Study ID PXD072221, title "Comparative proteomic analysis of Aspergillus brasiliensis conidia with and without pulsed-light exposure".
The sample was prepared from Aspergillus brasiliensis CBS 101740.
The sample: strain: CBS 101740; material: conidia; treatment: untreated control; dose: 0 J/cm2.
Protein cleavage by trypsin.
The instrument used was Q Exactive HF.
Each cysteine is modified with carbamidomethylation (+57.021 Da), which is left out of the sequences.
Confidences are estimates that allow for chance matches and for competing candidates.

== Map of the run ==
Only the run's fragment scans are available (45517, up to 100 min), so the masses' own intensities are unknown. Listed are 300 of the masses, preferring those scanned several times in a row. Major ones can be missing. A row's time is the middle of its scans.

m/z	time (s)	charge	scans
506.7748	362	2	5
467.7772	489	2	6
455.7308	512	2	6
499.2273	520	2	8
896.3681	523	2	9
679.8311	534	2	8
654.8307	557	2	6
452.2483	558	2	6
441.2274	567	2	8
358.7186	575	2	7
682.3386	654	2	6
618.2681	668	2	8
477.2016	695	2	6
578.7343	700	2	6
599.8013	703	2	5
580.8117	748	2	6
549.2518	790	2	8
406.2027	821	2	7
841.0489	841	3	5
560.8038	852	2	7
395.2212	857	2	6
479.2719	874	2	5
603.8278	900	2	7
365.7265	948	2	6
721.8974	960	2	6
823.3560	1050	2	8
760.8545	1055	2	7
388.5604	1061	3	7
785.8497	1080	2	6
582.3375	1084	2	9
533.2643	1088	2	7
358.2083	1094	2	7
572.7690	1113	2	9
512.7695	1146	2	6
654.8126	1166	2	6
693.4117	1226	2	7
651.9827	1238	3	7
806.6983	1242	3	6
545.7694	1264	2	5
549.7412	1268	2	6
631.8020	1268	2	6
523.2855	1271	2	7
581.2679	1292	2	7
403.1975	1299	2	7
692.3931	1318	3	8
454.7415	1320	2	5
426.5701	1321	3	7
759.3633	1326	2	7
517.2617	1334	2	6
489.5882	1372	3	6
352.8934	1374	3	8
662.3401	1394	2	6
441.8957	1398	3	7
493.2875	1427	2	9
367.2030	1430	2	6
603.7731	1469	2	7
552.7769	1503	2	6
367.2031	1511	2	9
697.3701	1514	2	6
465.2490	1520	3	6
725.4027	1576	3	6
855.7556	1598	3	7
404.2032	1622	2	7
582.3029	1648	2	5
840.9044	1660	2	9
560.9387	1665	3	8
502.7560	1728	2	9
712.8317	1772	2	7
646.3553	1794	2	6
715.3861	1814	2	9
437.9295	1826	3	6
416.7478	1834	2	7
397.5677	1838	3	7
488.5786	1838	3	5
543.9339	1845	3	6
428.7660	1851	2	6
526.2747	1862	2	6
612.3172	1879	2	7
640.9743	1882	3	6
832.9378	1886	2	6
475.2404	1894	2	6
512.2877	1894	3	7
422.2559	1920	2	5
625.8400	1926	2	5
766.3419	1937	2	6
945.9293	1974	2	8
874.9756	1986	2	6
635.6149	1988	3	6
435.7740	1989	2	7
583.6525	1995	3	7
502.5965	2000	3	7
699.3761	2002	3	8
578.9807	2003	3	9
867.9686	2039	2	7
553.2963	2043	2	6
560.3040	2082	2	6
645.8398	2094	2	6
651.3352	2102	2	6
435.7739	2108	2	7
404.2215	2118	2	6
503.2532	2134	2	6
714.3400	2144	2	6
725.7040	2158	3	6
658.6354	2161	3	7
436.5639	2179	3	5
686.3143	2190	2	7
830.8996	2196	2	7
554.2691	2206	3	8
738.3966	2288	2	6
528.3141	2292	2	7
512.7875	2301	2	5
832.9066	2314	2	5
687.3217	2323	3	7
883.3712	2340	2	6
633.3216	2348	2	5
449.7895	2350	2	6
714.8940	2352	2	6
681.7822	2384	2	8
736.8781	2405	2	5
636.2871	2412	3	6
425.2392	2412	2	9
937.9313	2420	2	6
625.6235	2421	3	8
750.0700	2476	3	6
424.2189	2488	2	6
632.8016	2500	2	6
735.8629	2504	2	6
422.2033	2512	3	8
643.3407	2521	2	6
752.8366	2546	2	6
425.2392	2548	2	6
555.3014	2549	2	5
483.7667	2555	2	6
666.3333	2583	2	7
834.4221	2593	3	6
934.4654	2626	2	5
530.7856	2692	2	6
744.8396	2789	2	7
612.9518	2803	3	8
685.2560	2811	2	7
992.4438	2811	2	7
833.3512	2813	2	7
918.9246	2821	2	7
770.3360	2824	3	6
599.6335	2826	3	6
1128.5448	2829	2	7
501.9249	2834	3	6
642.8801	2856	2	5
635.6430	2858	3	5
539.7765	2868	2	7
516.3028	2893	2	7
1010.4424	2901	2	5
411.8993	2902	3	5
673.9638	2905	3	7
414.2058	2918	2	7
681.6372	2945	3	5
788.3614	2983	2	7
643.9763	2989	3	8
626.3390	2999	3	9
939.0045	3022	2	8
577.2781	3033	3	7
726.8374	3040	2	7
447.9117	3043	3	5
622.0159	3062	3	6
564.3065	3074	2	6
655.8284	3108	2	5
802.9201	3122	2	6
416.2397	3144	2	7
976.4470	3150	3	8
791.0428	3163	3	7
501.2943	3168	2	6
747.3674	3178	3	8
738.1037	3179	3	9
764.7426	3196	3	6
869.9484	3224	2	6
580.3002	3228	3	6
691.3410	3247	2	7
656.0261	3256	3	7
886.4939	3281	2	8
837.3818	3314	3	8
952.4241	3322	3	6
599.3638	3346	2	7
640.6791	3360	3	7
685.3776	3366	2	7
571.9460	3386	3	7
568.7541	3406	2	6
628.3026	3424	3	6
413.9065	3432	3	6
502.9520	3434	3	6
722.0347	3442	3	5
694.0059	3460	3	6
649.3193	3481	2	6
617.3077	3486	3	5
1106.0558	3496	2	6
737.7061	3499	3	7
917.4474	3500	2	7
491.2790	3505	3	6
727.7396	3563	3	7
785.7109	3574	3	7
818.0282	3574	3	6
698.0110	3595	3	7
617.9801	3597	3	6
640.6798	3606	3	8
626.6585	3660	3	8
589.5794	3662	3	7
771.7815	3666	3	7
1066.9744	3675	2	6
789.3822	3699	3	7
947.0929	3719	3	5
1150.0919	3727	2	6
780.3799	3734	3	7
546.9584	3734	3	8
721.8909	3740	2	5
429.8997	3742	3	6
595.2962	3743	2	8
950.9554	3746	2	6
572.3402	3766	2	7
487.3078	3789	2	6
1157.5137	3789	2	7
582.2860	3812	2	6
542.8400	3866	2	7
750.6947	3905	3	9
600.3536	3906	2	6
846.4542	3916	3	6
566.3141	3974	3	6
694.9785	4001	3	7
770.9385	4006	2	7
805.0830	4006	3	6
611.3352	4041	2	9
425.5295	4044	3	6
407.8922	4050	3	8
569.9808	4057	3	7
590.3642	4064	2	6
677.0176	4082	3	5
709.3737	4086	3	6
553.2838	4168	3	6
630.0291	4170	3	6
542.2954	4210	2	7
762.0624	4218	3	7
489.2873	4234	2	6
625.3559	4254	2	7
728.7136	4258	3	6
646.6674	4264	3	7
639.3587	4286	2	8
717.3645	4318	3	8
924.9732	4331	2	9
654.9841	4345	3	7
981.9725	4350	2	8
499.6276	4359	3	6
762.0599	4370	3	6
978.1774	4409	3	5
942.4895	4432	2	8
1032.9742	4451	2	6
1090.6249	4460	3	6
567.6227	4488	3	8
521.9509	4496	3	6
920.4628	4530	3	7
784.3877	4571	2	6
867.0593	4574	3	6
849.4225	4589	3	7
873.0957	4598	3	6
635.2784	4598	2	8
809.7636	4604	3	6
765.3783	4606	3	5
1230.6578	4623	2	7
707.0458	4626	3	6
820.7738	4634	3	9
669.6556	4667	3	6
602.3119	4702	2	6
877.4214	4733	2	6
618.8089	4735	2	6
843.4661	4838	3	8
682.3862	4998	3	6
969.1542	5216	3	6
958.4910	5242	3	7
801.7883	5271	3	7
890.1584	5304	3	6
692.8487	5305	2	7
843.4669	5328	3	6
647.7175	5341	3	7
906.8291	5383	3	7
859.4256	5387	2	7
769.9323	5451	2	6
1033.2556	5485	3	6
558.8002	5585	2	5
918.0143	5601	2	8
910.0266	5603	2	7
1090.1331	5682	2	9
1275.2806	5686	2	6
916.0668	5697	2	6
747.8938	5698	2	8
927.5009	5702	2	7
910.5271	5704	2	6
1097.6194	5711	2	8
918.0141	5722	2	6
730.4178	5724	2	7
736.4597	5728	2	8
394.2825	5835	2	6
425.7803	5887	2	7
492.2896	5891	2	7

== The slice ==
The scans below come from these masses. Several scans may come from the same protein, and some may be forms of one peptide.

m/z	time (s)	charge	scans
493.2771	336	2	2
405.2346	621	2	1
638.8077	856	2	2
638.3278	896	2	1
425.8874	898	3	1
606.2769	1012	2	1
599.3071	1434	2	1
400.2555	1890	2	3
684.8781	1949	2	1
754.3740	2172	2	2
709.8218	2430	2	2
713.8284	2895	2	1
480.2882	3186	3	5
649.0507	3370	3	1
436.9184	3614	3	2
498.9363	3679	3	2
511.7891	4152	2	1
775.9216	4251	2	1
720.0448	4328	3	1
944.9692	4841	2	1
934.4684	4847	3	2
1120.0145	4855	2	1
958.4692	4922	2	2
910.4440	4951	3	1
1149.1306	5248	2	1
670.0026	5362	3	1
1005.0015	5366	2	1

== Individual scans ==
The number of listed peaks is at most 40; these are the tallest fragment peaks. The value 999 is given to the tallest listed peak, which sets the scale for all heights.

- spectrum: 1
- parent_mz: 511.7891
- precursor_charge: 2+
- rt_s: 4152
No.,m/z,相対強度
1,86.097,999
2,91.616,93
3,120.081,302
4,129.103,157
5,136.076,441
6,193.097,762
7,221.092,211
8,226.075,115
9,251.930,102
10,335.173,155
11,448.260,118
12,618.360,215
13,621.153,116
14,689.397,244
Interpretation: GYLAGLLGMK - confident, 99%
Source protein: Cytochrome b5 heme-binding domain-containing protein (ASPBRDRAFT_126574, A0A1L9UHI3)
Labelled peaks: imm. L/I = 86.097; y1-H2O = 129.103; imm. Y = 136.076; a2 = 193.097; b2 = 221.092; y3 = 335.173; y4 = 448.260; y6 = 618.360; y7 = 689.397

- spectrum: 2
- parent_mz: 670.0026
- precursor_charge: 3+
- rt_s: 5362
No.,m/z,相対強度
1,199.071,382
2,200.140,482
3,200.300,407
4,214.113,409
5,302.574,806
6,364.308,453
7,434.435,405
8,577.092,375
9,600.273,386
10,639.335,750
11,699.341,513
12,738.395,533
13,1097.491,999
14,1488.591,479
Interpretation: ADNLWVVIDEDVYDLTK - fairly confident, 90%
Source protein: Cytochrome b5 heme-binding domain-containing protein (ASPBRDRAFT_126574, A0A1L9UHI3)
Labelled peaks: b5 = 600.273; y5 = 639.335; b6 = 699.341; y6 = 738.395; y9 = 1097.491

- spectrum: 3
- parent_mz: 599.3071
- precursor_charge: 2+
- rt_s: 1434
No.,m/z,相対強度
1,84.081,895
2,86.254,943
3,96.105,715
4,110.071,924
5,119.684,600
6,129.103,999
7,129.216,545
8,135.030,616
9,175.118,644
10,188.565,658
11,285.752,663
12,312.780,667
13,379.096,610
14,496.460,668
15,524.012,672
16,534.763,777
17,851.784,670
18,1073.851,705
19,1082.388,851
Interpretation: not identified

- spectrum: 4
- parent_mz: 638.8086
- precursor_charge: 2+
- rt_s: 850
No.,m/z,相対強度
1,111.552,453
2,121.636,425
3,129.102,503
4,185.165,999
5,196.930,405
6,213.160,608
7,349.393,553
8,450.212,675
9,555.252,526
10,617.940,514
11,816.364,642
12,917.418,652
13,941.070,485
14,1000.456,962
Interpretation: VIM[Oxidation]TNFNHER - fairly confident, 90%
Source protein: Cytochrome b5 heme-binding domain-containing protein (ASPBRDRAFT_126574, A0A1L9UHI3)
Labelled peaks: a2 = 185.165; b2 = 213.160; y7-H2O++ = 450.212; y6 = 816.364; y7 = 917.418; y8-CH4SO = 1000.456

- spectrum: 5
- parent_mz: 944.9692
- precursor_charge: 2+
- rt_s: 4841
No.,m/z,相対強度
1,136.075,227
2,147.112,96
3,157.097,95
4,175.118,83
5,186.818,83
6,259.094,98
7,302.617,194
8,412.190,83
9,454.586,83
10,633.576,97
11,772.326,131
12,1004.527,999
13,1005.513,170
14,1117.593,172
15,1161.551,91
Interpretation: GVEEEDILPGFVLCSPK - fairly confident, 90%
Source protein: Elongation factor 1-alpha (ASPBRDRAFT_191107, A0A1L9V1J5)
Labelled peaks: y1 = 147.112; b2 = 157.097; int(EE) = 259.094; b7 = 772.326; y9 = 1004.527; y10 = 1117.593

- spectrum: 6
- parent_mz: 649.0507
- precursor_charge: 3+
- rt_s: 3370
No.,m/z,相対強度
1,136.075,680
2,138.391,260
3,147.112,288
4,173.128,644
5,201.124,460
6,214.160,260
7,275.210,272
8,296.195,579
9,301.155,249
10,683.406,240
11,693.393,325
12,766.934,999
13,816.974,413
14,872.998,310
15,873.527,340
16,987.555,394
Interpretation: VTLVFGNVKEEDILLKK - fairly confident, 90%
Source protein: NADH-cytochrome b5 reductase (ASPBRDRAFT_63630, A0A1L9UTK1)
Labelled peaks: y1 = 147.112; a2 = 173.128; b2 = 201.124; y2 = 275.210; b3-H2O = 296.195; y12++ = 693.393; y13++ = 766.934; y15++ = 872.998; y8 = 987.555

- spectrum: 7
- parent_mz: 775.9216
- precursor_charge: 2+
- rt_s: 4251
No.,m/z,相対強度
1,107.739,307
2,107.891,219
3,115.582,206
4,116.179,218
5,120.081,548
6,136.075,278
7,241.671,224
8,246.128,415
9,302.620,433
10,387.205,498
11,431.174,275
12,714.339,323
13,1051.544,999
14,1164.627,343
Interpretation: CLLLGAGTLGSYVAR - tentative, 60%
Source protein: Ubiquitin-like modifier-activating enzyme ATG7 (ASPBRDRAFT_37663, A0A1L9UUR2), if the peptide is right
Labelled peaks: imm. Y = 136.075; a2 = 246.128; b3 = 387.205; y11 = 1051.544; y12 = 1164.627

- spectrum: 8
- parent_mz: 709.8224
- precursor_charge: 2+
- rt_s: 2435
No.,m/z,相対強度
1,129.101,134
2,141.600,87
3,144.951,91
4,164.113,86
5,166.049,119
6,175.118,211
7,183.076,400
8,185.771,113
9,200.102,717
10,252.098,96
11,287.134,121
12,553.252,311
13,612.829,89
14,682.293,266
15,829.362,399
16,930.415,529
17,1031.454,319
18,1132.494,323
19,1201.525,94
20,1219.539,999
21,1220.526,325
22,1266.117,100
Interpretation: AQSTTTFEFCAR - confident, 99%
Source protein: Cytochrome b5 heme-binding domain-containing protein (ASPBRDRAFT_126574, A0A1L9UHI3)
Labelled peaks: y1 = 175.118; b2-NH3 = 183.076; b2 = 200.102; b3 = 287.134; y4 = 553.252; y5 = 682.293; y6 = 829.362; y7 = 930.415; y8 = 1031.454; y9 = 1132.494; y10-H2O = 1201.525; y10 = 1219.539

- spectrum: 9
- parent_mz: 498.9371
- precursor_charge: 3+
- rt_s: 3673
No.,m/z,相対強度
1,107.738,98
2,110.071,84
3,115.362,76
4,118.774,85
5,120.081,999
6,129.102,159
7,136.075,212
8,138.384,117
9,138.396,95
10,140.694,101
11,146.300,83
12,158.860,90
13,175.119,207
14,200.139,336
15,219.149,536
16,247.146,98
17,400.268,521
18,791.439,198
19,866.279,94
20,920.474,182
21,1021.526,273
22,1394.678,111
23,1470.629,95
Interpretation: FVNLTEYLDPKR - confident, 99%
Source protein: Ubiquitin-like modifier-activating enzyme ATG7 (ASPBRDRAFT_37663, A0A1L9UUR2)
Labelled peaks: imm. F = 120.081; imm. Y = 136.075; y1 = 175.119; a2 = 219.149; b2 = 247.146; y3 = 400.268; y6 = 791.439; y7 = 920.474; y8 = 1021.526

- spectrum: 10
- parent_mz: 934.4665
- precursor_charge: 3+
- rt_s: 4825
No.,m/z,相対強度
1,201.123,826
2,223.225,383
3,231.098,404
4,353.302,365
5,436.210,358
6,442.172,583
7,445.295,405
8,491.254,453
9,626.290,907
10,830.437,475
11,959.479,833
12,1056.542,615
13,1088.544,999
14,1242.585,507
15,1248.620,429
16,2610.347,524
Interpretation: none found

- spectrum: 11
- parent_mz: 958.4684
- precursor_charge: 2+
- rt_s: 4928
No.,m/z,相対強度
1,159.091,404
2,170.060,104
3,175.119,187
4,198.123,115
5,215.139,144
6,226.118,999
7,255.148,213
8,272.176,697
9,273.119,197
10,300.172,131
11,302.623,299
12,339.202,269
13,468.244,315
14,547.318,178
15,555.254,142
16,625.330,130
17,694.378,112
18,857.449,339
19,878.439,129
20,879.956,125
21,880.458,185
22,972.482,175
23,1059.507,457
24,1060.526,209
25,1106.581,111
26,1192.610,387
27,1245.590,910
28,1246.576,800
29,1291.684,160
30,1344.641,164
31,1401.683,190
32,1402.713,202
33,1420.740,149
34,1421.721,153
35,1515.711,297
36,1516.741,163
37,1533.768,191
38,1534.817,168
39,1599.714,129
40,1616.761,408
Interpretation: WITNGVWSDYFTTAVR - confident, 99%
Source protein: Cytochrome b5 heme-binding domain-containing protein (ASPBRDRAFT_126574, A0A1L9UHI3)
Labelled peaks: imm. W = 159.091; y1 = 175.119; int(IT) = 215.139; a2 = 272.176; int(TNG) = 273.119; b2 = 300.172; y5 = 547.318; b5-NH3 = 555.254; y6 = 694.378; y7 = 857.449; y8 = 972.482; b9 = 1059.507; y10 = 1245.590; y11 = 1344.641; y12 = 1401.683; y13 = 1515.711; y14-NH3 = 1599.714; y14 = 1616.761

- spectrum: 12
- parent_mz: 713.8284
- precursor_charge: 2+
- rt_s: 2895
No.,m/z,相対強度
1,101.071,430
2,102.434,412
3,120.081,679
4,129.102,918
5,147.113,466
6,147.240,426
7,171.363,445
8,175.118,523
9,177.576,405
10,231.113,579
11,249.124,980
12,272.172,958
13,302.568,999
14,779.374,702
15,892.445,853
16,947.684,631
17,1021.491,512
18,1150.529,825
Interpretation: EFEELENTYPR - confident, 99%
Source protein: NADH-cytochrome b5 reductase (ASPBRDRAFT_63630, A0A1L9UTK1)
Labelled peaks: imm. F = 120.081; y1 = 175.118; a2 = 249.124; y2 = 272.172; y6 = 779.374; y7 = 892.445; y8 = 1021.491; y9 = 1150.529

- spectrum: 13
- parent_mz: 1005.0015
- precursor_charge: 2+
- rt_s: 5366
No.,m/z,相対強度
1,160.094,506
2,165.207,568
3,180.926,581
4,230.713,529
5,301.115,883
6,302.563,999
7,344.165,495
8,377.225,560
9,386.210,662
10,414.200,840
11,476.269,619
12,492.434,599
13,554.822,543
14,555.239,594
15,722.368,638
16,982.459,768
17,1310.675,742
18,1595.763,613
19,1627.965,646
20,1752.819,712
Interpretation: ADNLWVVIDEDVYDLTK via the M+1 peak - leaning, 70%
Source protein: Cytochrome b5 heme-binding domain-containing protein (ASPBRDRAFT_126574, A0A1L9UHI3), if the peptide is right
Labelled peaks: b3 = 301.115; b4 = 414.200; y4 = 476.269; y8 = 982.459

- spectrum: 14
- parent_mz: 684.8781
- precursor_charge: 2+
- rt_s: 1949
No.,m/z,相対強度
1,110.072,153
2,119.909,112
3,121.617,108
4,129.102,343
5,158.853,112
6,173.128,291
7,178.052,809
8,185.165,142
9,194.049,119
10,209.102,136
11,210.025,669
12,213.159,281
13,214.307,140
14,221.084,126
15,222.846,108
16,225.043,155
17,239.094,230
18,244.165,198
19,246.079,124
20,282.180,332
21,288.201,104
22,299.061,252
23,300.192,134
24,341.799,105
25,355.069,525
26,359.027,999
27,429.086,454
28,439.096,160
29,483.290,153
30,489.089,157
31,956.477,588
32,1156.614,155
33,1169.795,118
Interpretation: VLSIGGASNSPAAPK - fairly confident, 90%
Source protein: Elongation factor 1-alpha (ASPBRDRAFT_191107, A0A1L9V1J5)
Labelled peaks: y1-H2O = 129.102; a2 = 185.165; b2 = 213.159; y2 = 244.165; b3-H2O = 282.180; b3 = 300.192; y5 = 483.290; y11 = 956.477; y13 = 1156.614

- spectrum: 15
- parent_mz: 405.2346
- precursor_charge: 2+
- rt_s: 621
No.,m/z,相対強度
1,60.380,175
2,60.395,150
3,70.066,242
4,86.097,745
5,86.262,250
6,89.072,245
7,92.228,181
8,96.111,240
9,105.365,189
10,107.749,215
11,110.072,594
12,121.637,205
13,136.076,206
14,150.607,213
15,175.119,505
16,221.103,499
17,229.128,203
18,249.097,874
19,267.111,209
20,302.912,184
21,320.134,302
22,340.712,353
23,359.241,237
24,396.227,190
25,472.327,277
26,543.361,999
Interpretation: EHALLAR - fairly confident, 95%
Source protein: Elongation factor 1-alpha (ASPBRDRAFT_191107, A0A1L9V1J5)
Labelled peaks: imm. L/I = 86.097; imm. H = 110.072; y1 = 175.119; y2-NH3 = 229.128; b2-H2O = 249.097; b2 = 267.111; b3-H2O = 320.134; y6++ = 340.712; y3 = 359.241; precursor-H2O++ = 396.227; y4 = 472.327; y5 = 543.361

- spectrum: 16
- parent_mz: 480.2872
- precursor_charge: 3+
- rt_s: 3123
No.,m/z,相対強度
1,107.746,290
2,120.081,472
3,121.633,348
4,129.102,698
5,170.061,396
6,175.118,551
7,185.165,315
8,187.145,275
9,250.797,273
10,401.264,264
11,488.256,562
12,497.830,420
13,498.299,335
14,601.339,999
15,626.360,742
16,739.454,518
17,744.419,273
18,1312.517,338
Interpretation: LRLDQLVIQQGR - confident, 99%
Source protein: Uncharacterized protein (ASPBRDRAFT_39781, A0A1L9USK6)
Labelled peaks: y1 = 175.118; y4 = 488.256; b4 = 498.299; y5 = 601.339; b5 = 626.360

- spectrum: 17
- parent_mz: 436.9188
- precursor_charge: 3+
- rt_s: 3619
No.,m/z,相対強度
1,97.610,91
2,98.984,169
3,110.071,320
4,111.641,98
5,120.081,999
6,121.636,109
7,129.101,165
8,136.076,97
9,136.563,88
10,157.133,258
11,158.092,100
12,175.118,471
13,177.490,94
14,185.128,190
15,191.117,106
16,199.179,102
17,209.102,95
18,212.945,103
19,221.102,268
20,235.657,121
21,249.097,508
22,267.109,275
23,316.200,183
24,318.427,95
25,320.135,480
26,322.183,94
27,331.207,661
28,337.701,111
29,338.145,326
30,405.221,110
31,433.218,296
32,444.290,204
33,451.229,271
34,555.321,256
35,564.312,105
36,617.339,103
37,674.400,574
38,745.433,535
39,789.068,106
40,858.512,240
Relative to scan 15, the neutral mass is about 499.28 Da heavier. The peaks in common include that scan's b2. Moved by the same mass: scan 15's y1 to 674.400 (y6 here), y3 to 858.512 (y8 here).
Interpretation: EHALLARNTGVK - fairly confident, 90%
Source protein: Elongation factor 1-alpha (ASPBRDRAFT_191107, A0A1L9V1J5)
Labelled peaks: imm. H = 110.071; y1-H2O = 129.101; int(AL-CO) = 157.133; int(AL) = 185.128; int(HA) = 209.102; b2-H2O = 249.097; b2 = 267.109; b3-H2O = 320.135; y6++ = 337.701; b3 = 338.145; b4-H2O = 433.218; b4 = 451.229; b5 = 564.312; b6-H2O = 617.339; y6 = 674.400; y7 = 745.433; y8 = 858.512

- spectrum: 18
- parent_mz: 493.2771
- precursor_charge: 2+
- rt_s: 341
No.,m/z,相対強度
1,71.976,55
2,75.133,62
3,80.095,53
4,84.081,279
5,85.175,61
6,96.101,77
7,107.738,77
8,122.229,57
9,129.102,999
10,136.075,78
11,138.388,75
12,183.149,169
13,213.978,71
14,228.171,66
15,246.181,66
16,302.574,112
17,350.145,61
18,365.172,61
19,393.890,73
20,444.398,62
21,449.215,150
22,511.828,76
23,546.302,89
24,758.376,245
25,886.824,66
Interpretation: KVPDHVYK - fairly confident, 90%
Source protein: Cytochrome b5 heme-binding domain-containing protein (ASPBRDRAFT_126574, A0A1L9UHI3)
Labelled peaks: imm. K-NH3 = 84.081; y1-H2O = 129.102; imm. Y = 136.075; b2 = 228.171; y4 = 546.302; y6 = 758.376

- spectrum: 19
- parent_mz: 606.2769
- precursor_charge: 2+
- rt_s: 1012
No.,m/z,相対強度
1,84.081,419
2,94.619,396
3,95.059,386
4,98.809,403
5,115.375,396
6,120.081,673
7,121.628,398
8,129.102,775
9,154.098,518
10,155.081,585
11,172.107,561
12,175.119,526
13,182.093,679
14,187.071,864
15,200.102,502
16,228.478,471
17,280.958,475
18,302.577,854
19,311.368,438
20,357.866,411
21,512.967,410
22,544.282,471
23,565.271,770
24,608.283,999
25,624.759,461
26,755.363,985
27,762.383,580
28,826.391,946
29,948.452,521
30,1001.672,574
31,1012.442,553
Interpretation: QAGEAFGAAM[Oxidation]SR - fairly confident, 90%
Source protein: Mitochondrial thiamine pyrophosphate carrier 1 (ASPBRDRAFT_143710, A0A1L9UVA5)
Labelled peaks: imm. F = 120.081; a2 = 172.107; y1 = 175.119; b2-H2O = 182.093; b2 = 200.102; y6-CH4SO = 544.282; y6 = 608.283; y7 = 755.363; y8 = 826.391; y10-CH4SO = 948.452; y10 = 1012.442

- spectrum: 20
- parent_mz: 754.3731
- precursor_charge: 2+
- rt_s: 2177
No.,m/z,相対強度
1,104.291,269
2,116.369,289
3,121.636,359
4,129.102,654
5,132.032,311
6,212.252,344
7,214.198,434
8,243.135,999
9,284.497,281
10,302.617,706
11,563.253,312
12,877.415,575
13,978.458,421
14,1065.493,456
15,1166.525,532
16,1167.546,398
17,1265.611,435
Interpretation: IEVTSTSGAVCVER - fairly confident, 90%
Source protein: Elongation factor 1-alpha (ASPBRDRAFT_191107, A0A1L9V1J5)
Labelled peaks: b2 = 243.135; y4 = 563.253; y8 = 877.415; y9 = 978.458; y10 = 1065.493; y11 = 1166.525; y12 = 1265.611

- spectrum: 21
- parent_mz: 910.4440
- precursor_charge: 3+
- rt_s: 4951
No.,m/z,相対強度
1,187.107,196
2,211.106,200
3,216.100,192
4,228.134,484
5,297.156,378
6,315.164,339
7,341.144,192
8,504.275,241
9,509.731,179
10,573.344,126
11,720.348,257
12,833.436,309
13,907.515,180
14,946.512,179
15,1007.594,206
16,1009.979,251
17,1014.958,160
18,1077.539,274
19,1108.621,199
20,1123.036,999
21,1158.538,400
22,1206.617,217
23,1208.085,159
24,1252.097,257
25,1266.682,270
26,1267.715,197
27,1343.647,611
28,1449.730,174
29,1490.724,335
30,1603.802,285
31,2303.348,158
Interpretation: VQSVAPENWDLFHEMLLTDELSR - confident, 99%
Source protein: Cytochrome b5 heme-binding domain-containing protein (ASPBRDRAFT_126574, A0A1L9UHI3)
Labelled peaks: int(SV) = 187.107; b2-NH3 = 211.106; b2 = 228.134; b3-H2O = 297.156; b3 = 315.164; int(PEN) = 341.144; y4 = 504.275; y6 = 720.348; y7 = 833.436; y8 = 946.512; y16++ = 1009.979; y9 = 1077.539; y18++ = 1123.036; y19++ = 1158.538; y10 = 1206.617; y20++ = 1208.085; y11 = 1343.647; y12 = 1490.724; y13 = 1603.802

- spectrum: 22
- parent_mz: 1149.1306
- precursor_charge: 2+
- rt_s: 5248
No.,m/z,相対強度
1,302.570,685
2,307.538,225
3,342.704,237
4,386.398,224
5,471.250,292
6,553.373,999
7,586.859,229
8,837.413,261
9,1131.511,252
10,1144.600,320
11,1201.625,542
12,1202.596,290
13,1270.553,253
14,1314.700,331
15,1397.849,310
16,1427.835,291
Interpretation: VGSGGLVWNLIGGFGIGCPPLVK - fairly confident, 90%
Source protein: Cytochrome b5 heme-binding domain-containing protein (ASPBRDRAFT_126574, A0A1L9UHI3)
Labelled peaks: b6 = 471.250; y5 = 553.373; y11 = 1144.600; y12 = 1201.625; y13 = 1314.700

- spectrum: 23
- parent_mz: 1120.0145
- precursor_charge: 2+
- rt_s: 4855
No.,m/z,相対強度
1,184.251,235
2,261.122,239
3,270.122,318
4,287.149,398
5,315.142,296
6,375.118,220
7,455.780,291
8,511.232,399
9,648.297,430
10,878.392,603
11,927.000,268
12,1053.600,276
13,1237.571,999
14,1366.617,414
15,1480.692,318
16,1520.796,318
Interpretation: QWVDTEIEPYVTEWDEAK via the M+1 peak - fairly confident, 90%
Source protein: Cytochrome b5 heme-binding domain-containing protein (ASPBRDRAFT_126574, A0A1L9UHI3)
Labelled peaks: int(PY) = 261.122; a2 = 287.149; b2 = 315.142; b4-H2O = 511.232; y5 = 648.297; y7 = 878.392; y10 = 1237.571; y11 = 1366.617

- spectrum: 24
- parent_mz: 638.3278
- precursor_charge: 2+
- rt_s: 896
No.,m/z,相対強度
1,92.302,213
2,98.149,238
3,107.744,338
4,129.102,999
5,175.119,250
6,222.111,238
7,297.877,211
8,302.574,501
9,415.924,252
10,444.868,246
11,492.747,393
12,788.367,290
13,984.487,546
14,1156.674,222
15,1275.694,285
Interpretation: KYPVDYTPHR - fairly confident, 90%
Source protein: Cytochrome b5 heme-binding domain-containing protein (ASPBRDRAFT_126574, A0A1L9UHI3)
Labelled peaks: y1 = 175.119; y8++ = 492.747; y6 = 788.367; y8 = 984.487

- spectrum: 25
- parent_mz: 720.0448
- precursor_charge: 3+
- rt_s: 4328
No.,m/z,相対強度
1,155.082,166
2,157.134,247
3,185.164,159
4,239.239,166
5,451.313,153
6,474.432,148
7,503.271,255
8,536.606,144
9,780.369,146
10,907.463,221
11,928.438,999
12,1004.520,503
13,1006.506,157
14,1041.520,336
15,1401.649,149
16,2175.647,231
Interpretation: LRGVEEEDILPGFVLCSPK - fairly confident, 90%
Source protein: Elongation factor 1-alpha (ASPBRDRAFT_191107, A0A1L9V1J5)
Labelled peaks: int(PG) = 155.082; y8 = 907.463; b8 = 928.438; y9 = 1004.520; b18++ = 1006.506; b9 = 1041.520

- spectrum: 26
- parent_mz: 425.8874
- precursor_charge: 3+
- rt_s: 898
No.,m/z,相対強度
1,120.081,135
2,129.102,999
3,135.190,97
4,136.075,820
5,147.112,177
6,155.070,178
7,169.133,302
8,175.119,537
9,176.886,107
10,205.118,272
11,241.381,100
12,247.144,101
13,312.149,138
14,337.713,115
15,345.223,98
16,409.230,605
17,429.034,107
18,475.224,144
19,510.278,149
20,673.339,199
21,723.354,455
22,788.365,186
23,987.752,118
Interpretation: KYPVDYTPHR - confident, 99%
Source protein: Cytochrome b5 heme-binding domain-containing protein (ASPBRDRAFT_126574, A0A1L9UHI3)
Labelled peaks: imm. Y = 136.075; y1 = 175.119; y3++ = 205.118; y3 = 409.230; y4 = 510.278; y5 = 673.339; y6 = 788.365

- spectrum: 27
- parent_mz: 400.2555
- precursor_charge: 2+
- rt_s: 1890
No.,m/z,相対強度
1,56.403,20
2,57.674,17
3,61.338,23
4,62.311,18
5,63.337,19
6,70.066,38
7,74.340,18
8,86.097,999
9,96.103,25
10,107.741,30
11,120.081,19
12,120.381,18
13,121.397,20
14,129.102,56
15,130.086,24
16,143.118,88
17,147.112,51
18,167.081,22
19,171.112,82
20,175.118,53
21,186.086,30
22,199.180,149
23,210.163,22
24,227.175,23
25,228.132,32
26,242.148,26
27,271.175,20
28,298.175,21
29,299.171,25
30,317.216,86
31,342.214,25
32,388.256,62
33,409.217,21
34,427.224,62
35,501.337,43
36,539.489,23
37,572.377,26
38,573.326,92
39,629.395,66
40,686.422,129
Interpretation: LGGAIAGLK - confident, 99%
Source protein: Cytochrome b5 heme-binding domain-containing protein (ASPBRDRAFT_126574, A0A1L9UHI3)
Labelled peaks: imm. L/I = 86.097; y1-H2O = 129.102; y1-NH3 = 130.086; a2 = 143.118; y1 = 147.112; b2 = 171.112; int(GGA) = 186.086; b3 = 228.132; int(GAI) = 242.148; a4 = 271.175; b4 = 299.171; y3 = 317.216; y4 = 388.256; y5 = 501.337; y6 = 572.377; y7 = 629.395; y8 = 686.422

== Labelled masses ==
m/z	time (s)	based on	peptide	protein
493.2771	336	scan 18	KVPDHVYK	Cytochrome b5 heme-binding domain-containing protein (A0A1L9UHI3)
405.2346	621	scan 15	EHALLAR	Elongation factor 1-alpha (A0A1L9V1J5)
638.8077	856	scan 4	VIM[Oxidation]TNFNHER	Cytochrome b5 heme-binding domain-containing protein (A0A1L9UHI3)
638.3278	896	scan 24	KYPVDYTPHR	Cytochrome b5 heme-binding domain-containing protein (A0A1L9UHI3)
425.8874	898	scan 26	KYPVDYTPHR	Cytochrome b5 heme-binding domain-containing protein (A0A1L9UHI3)
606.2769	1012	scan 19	QAGEAFGAAM[Oxidation]SR	Mitochondrial thiamine pyrophosphate carrier 1 (A0A1L9UVA5)
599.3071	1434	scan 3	no label	-
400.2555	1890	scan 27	LGGAIAGLK	Cytochrome b5 heme-binding domain-containing protein (A0A1L9UHI3)
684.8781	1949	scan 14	VLSIGGASNSPAAPK	Elongation factor 1-alpha (A0A1L9V1J5)
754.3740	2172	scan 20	IEVTSTSGAVCVER	Elongation factor 1-alpha (A0A1L9V1J5)
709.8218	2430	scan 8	AQSTTTFEFCAR	Cytochrome b5 heme-binding domain-containing protein (A0A1L9UHI3)
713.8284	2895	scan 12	EFEELENTYPR	NADH-cytochrome b5 reductase (A0A1L9UTK1)
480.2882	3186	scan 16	LRLDQLVIQQGR	Uncharacterized protein (A0A1L9USK6)
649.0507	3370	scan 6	VTLVFGNVKEEDILLKK	NADH-cytochrome b5 reductase (A0A1L9UTK1)
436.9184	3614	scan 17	EHALLARNTGVK	Elongation factor 1-alpha (A0A1L9V1J5)
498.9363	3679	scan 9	FVNLTEYLDPKR	Ubiquitin-like modifier-activating enzyme ATG7 (A0A1L9UUR2)
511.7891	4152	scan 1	GYLAGLLGMK	Cytochrome b5 heme-binding domain-containing protein (A0A1L9UHI3)
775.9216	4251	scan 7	CLLLGAGTLGSYVAR (uncertain)	Ubiquitin-like modifier-activating enzyme ATG7 (A0A1L9UUR2), if the peptide is right
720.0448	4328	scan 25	LRGVEEEDILPGFVLCSPK	Elongation factor 1-alpha (A0A1L9V1J5)
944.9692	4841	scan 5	GVEEEDILPGFVLCSPK	Elongation factor 1-alpha (A0A1L9V1J5)
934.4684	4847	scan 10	no label	-
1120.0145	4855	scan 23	QWVDTEIEPYVTEWDEAK via the M+1 peak	Cytochrome b5 heme-binding domain-containing protein (A0A1L9UHI3)
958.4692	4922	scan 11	WITNGVWSDYFTTAVR	Cytochrome b5 heme-binding domain-containing protein (A0A1L9UHI3)
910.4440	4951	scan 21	VQSVAPENWDLFHEMLLTDELSR	Cytochrome b5 heme-binding domain-containing protein (A0A1L9UHI3)
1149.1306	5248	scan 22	VGSGGLVWNLIGGFGIGCPPLVK	Cytochrome b5 heme-binding domain-containing protein (A0A1L9UHI3)
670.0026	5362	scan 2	ADNLWVVIDEDVYDLTK	Cytochrome b5 heme-binding domain-containing protein (A0A1L9UHI3)
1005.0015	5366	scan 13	ADNLWVVIDEDVYDLTK via the M+1 peak (uncertain)	Cytochrome b5 heme-binding domain-containing protein (A0A1L9UHI3), if the peptide is right

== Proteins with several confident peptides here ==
- Scans 1, 2, 4, 8, 11, 18, 21, 22, 23, 24, 26 and 27: 11 peptides of Cytochrome b5 heme-binding domain-containing protein (ASPBRDRAFT_126574, A0A1L9UHI3). These scans cover residues 16-32, 152-177, 183-248, 306-321, 382-391 and 466-486 of its 545 residues. Scan 13 may belong here too.
- Scans 5, 14, 15, 17, 20 and 25: 6 peptides of Elongation factor 1-alpha (ASPBRDRAFT_191107, A0A1L9V1J5). These scans cover residues 144-158, 413-424, 579-597 and 670-683 of its 722 residues.
- Scans 6 and 12: 2 peptides of NADH-cytochrome b5 reductase (ASPBRDRAFT_63630, A0A1L9UTK1). These scans cover residues 212-239 of its 322 residues.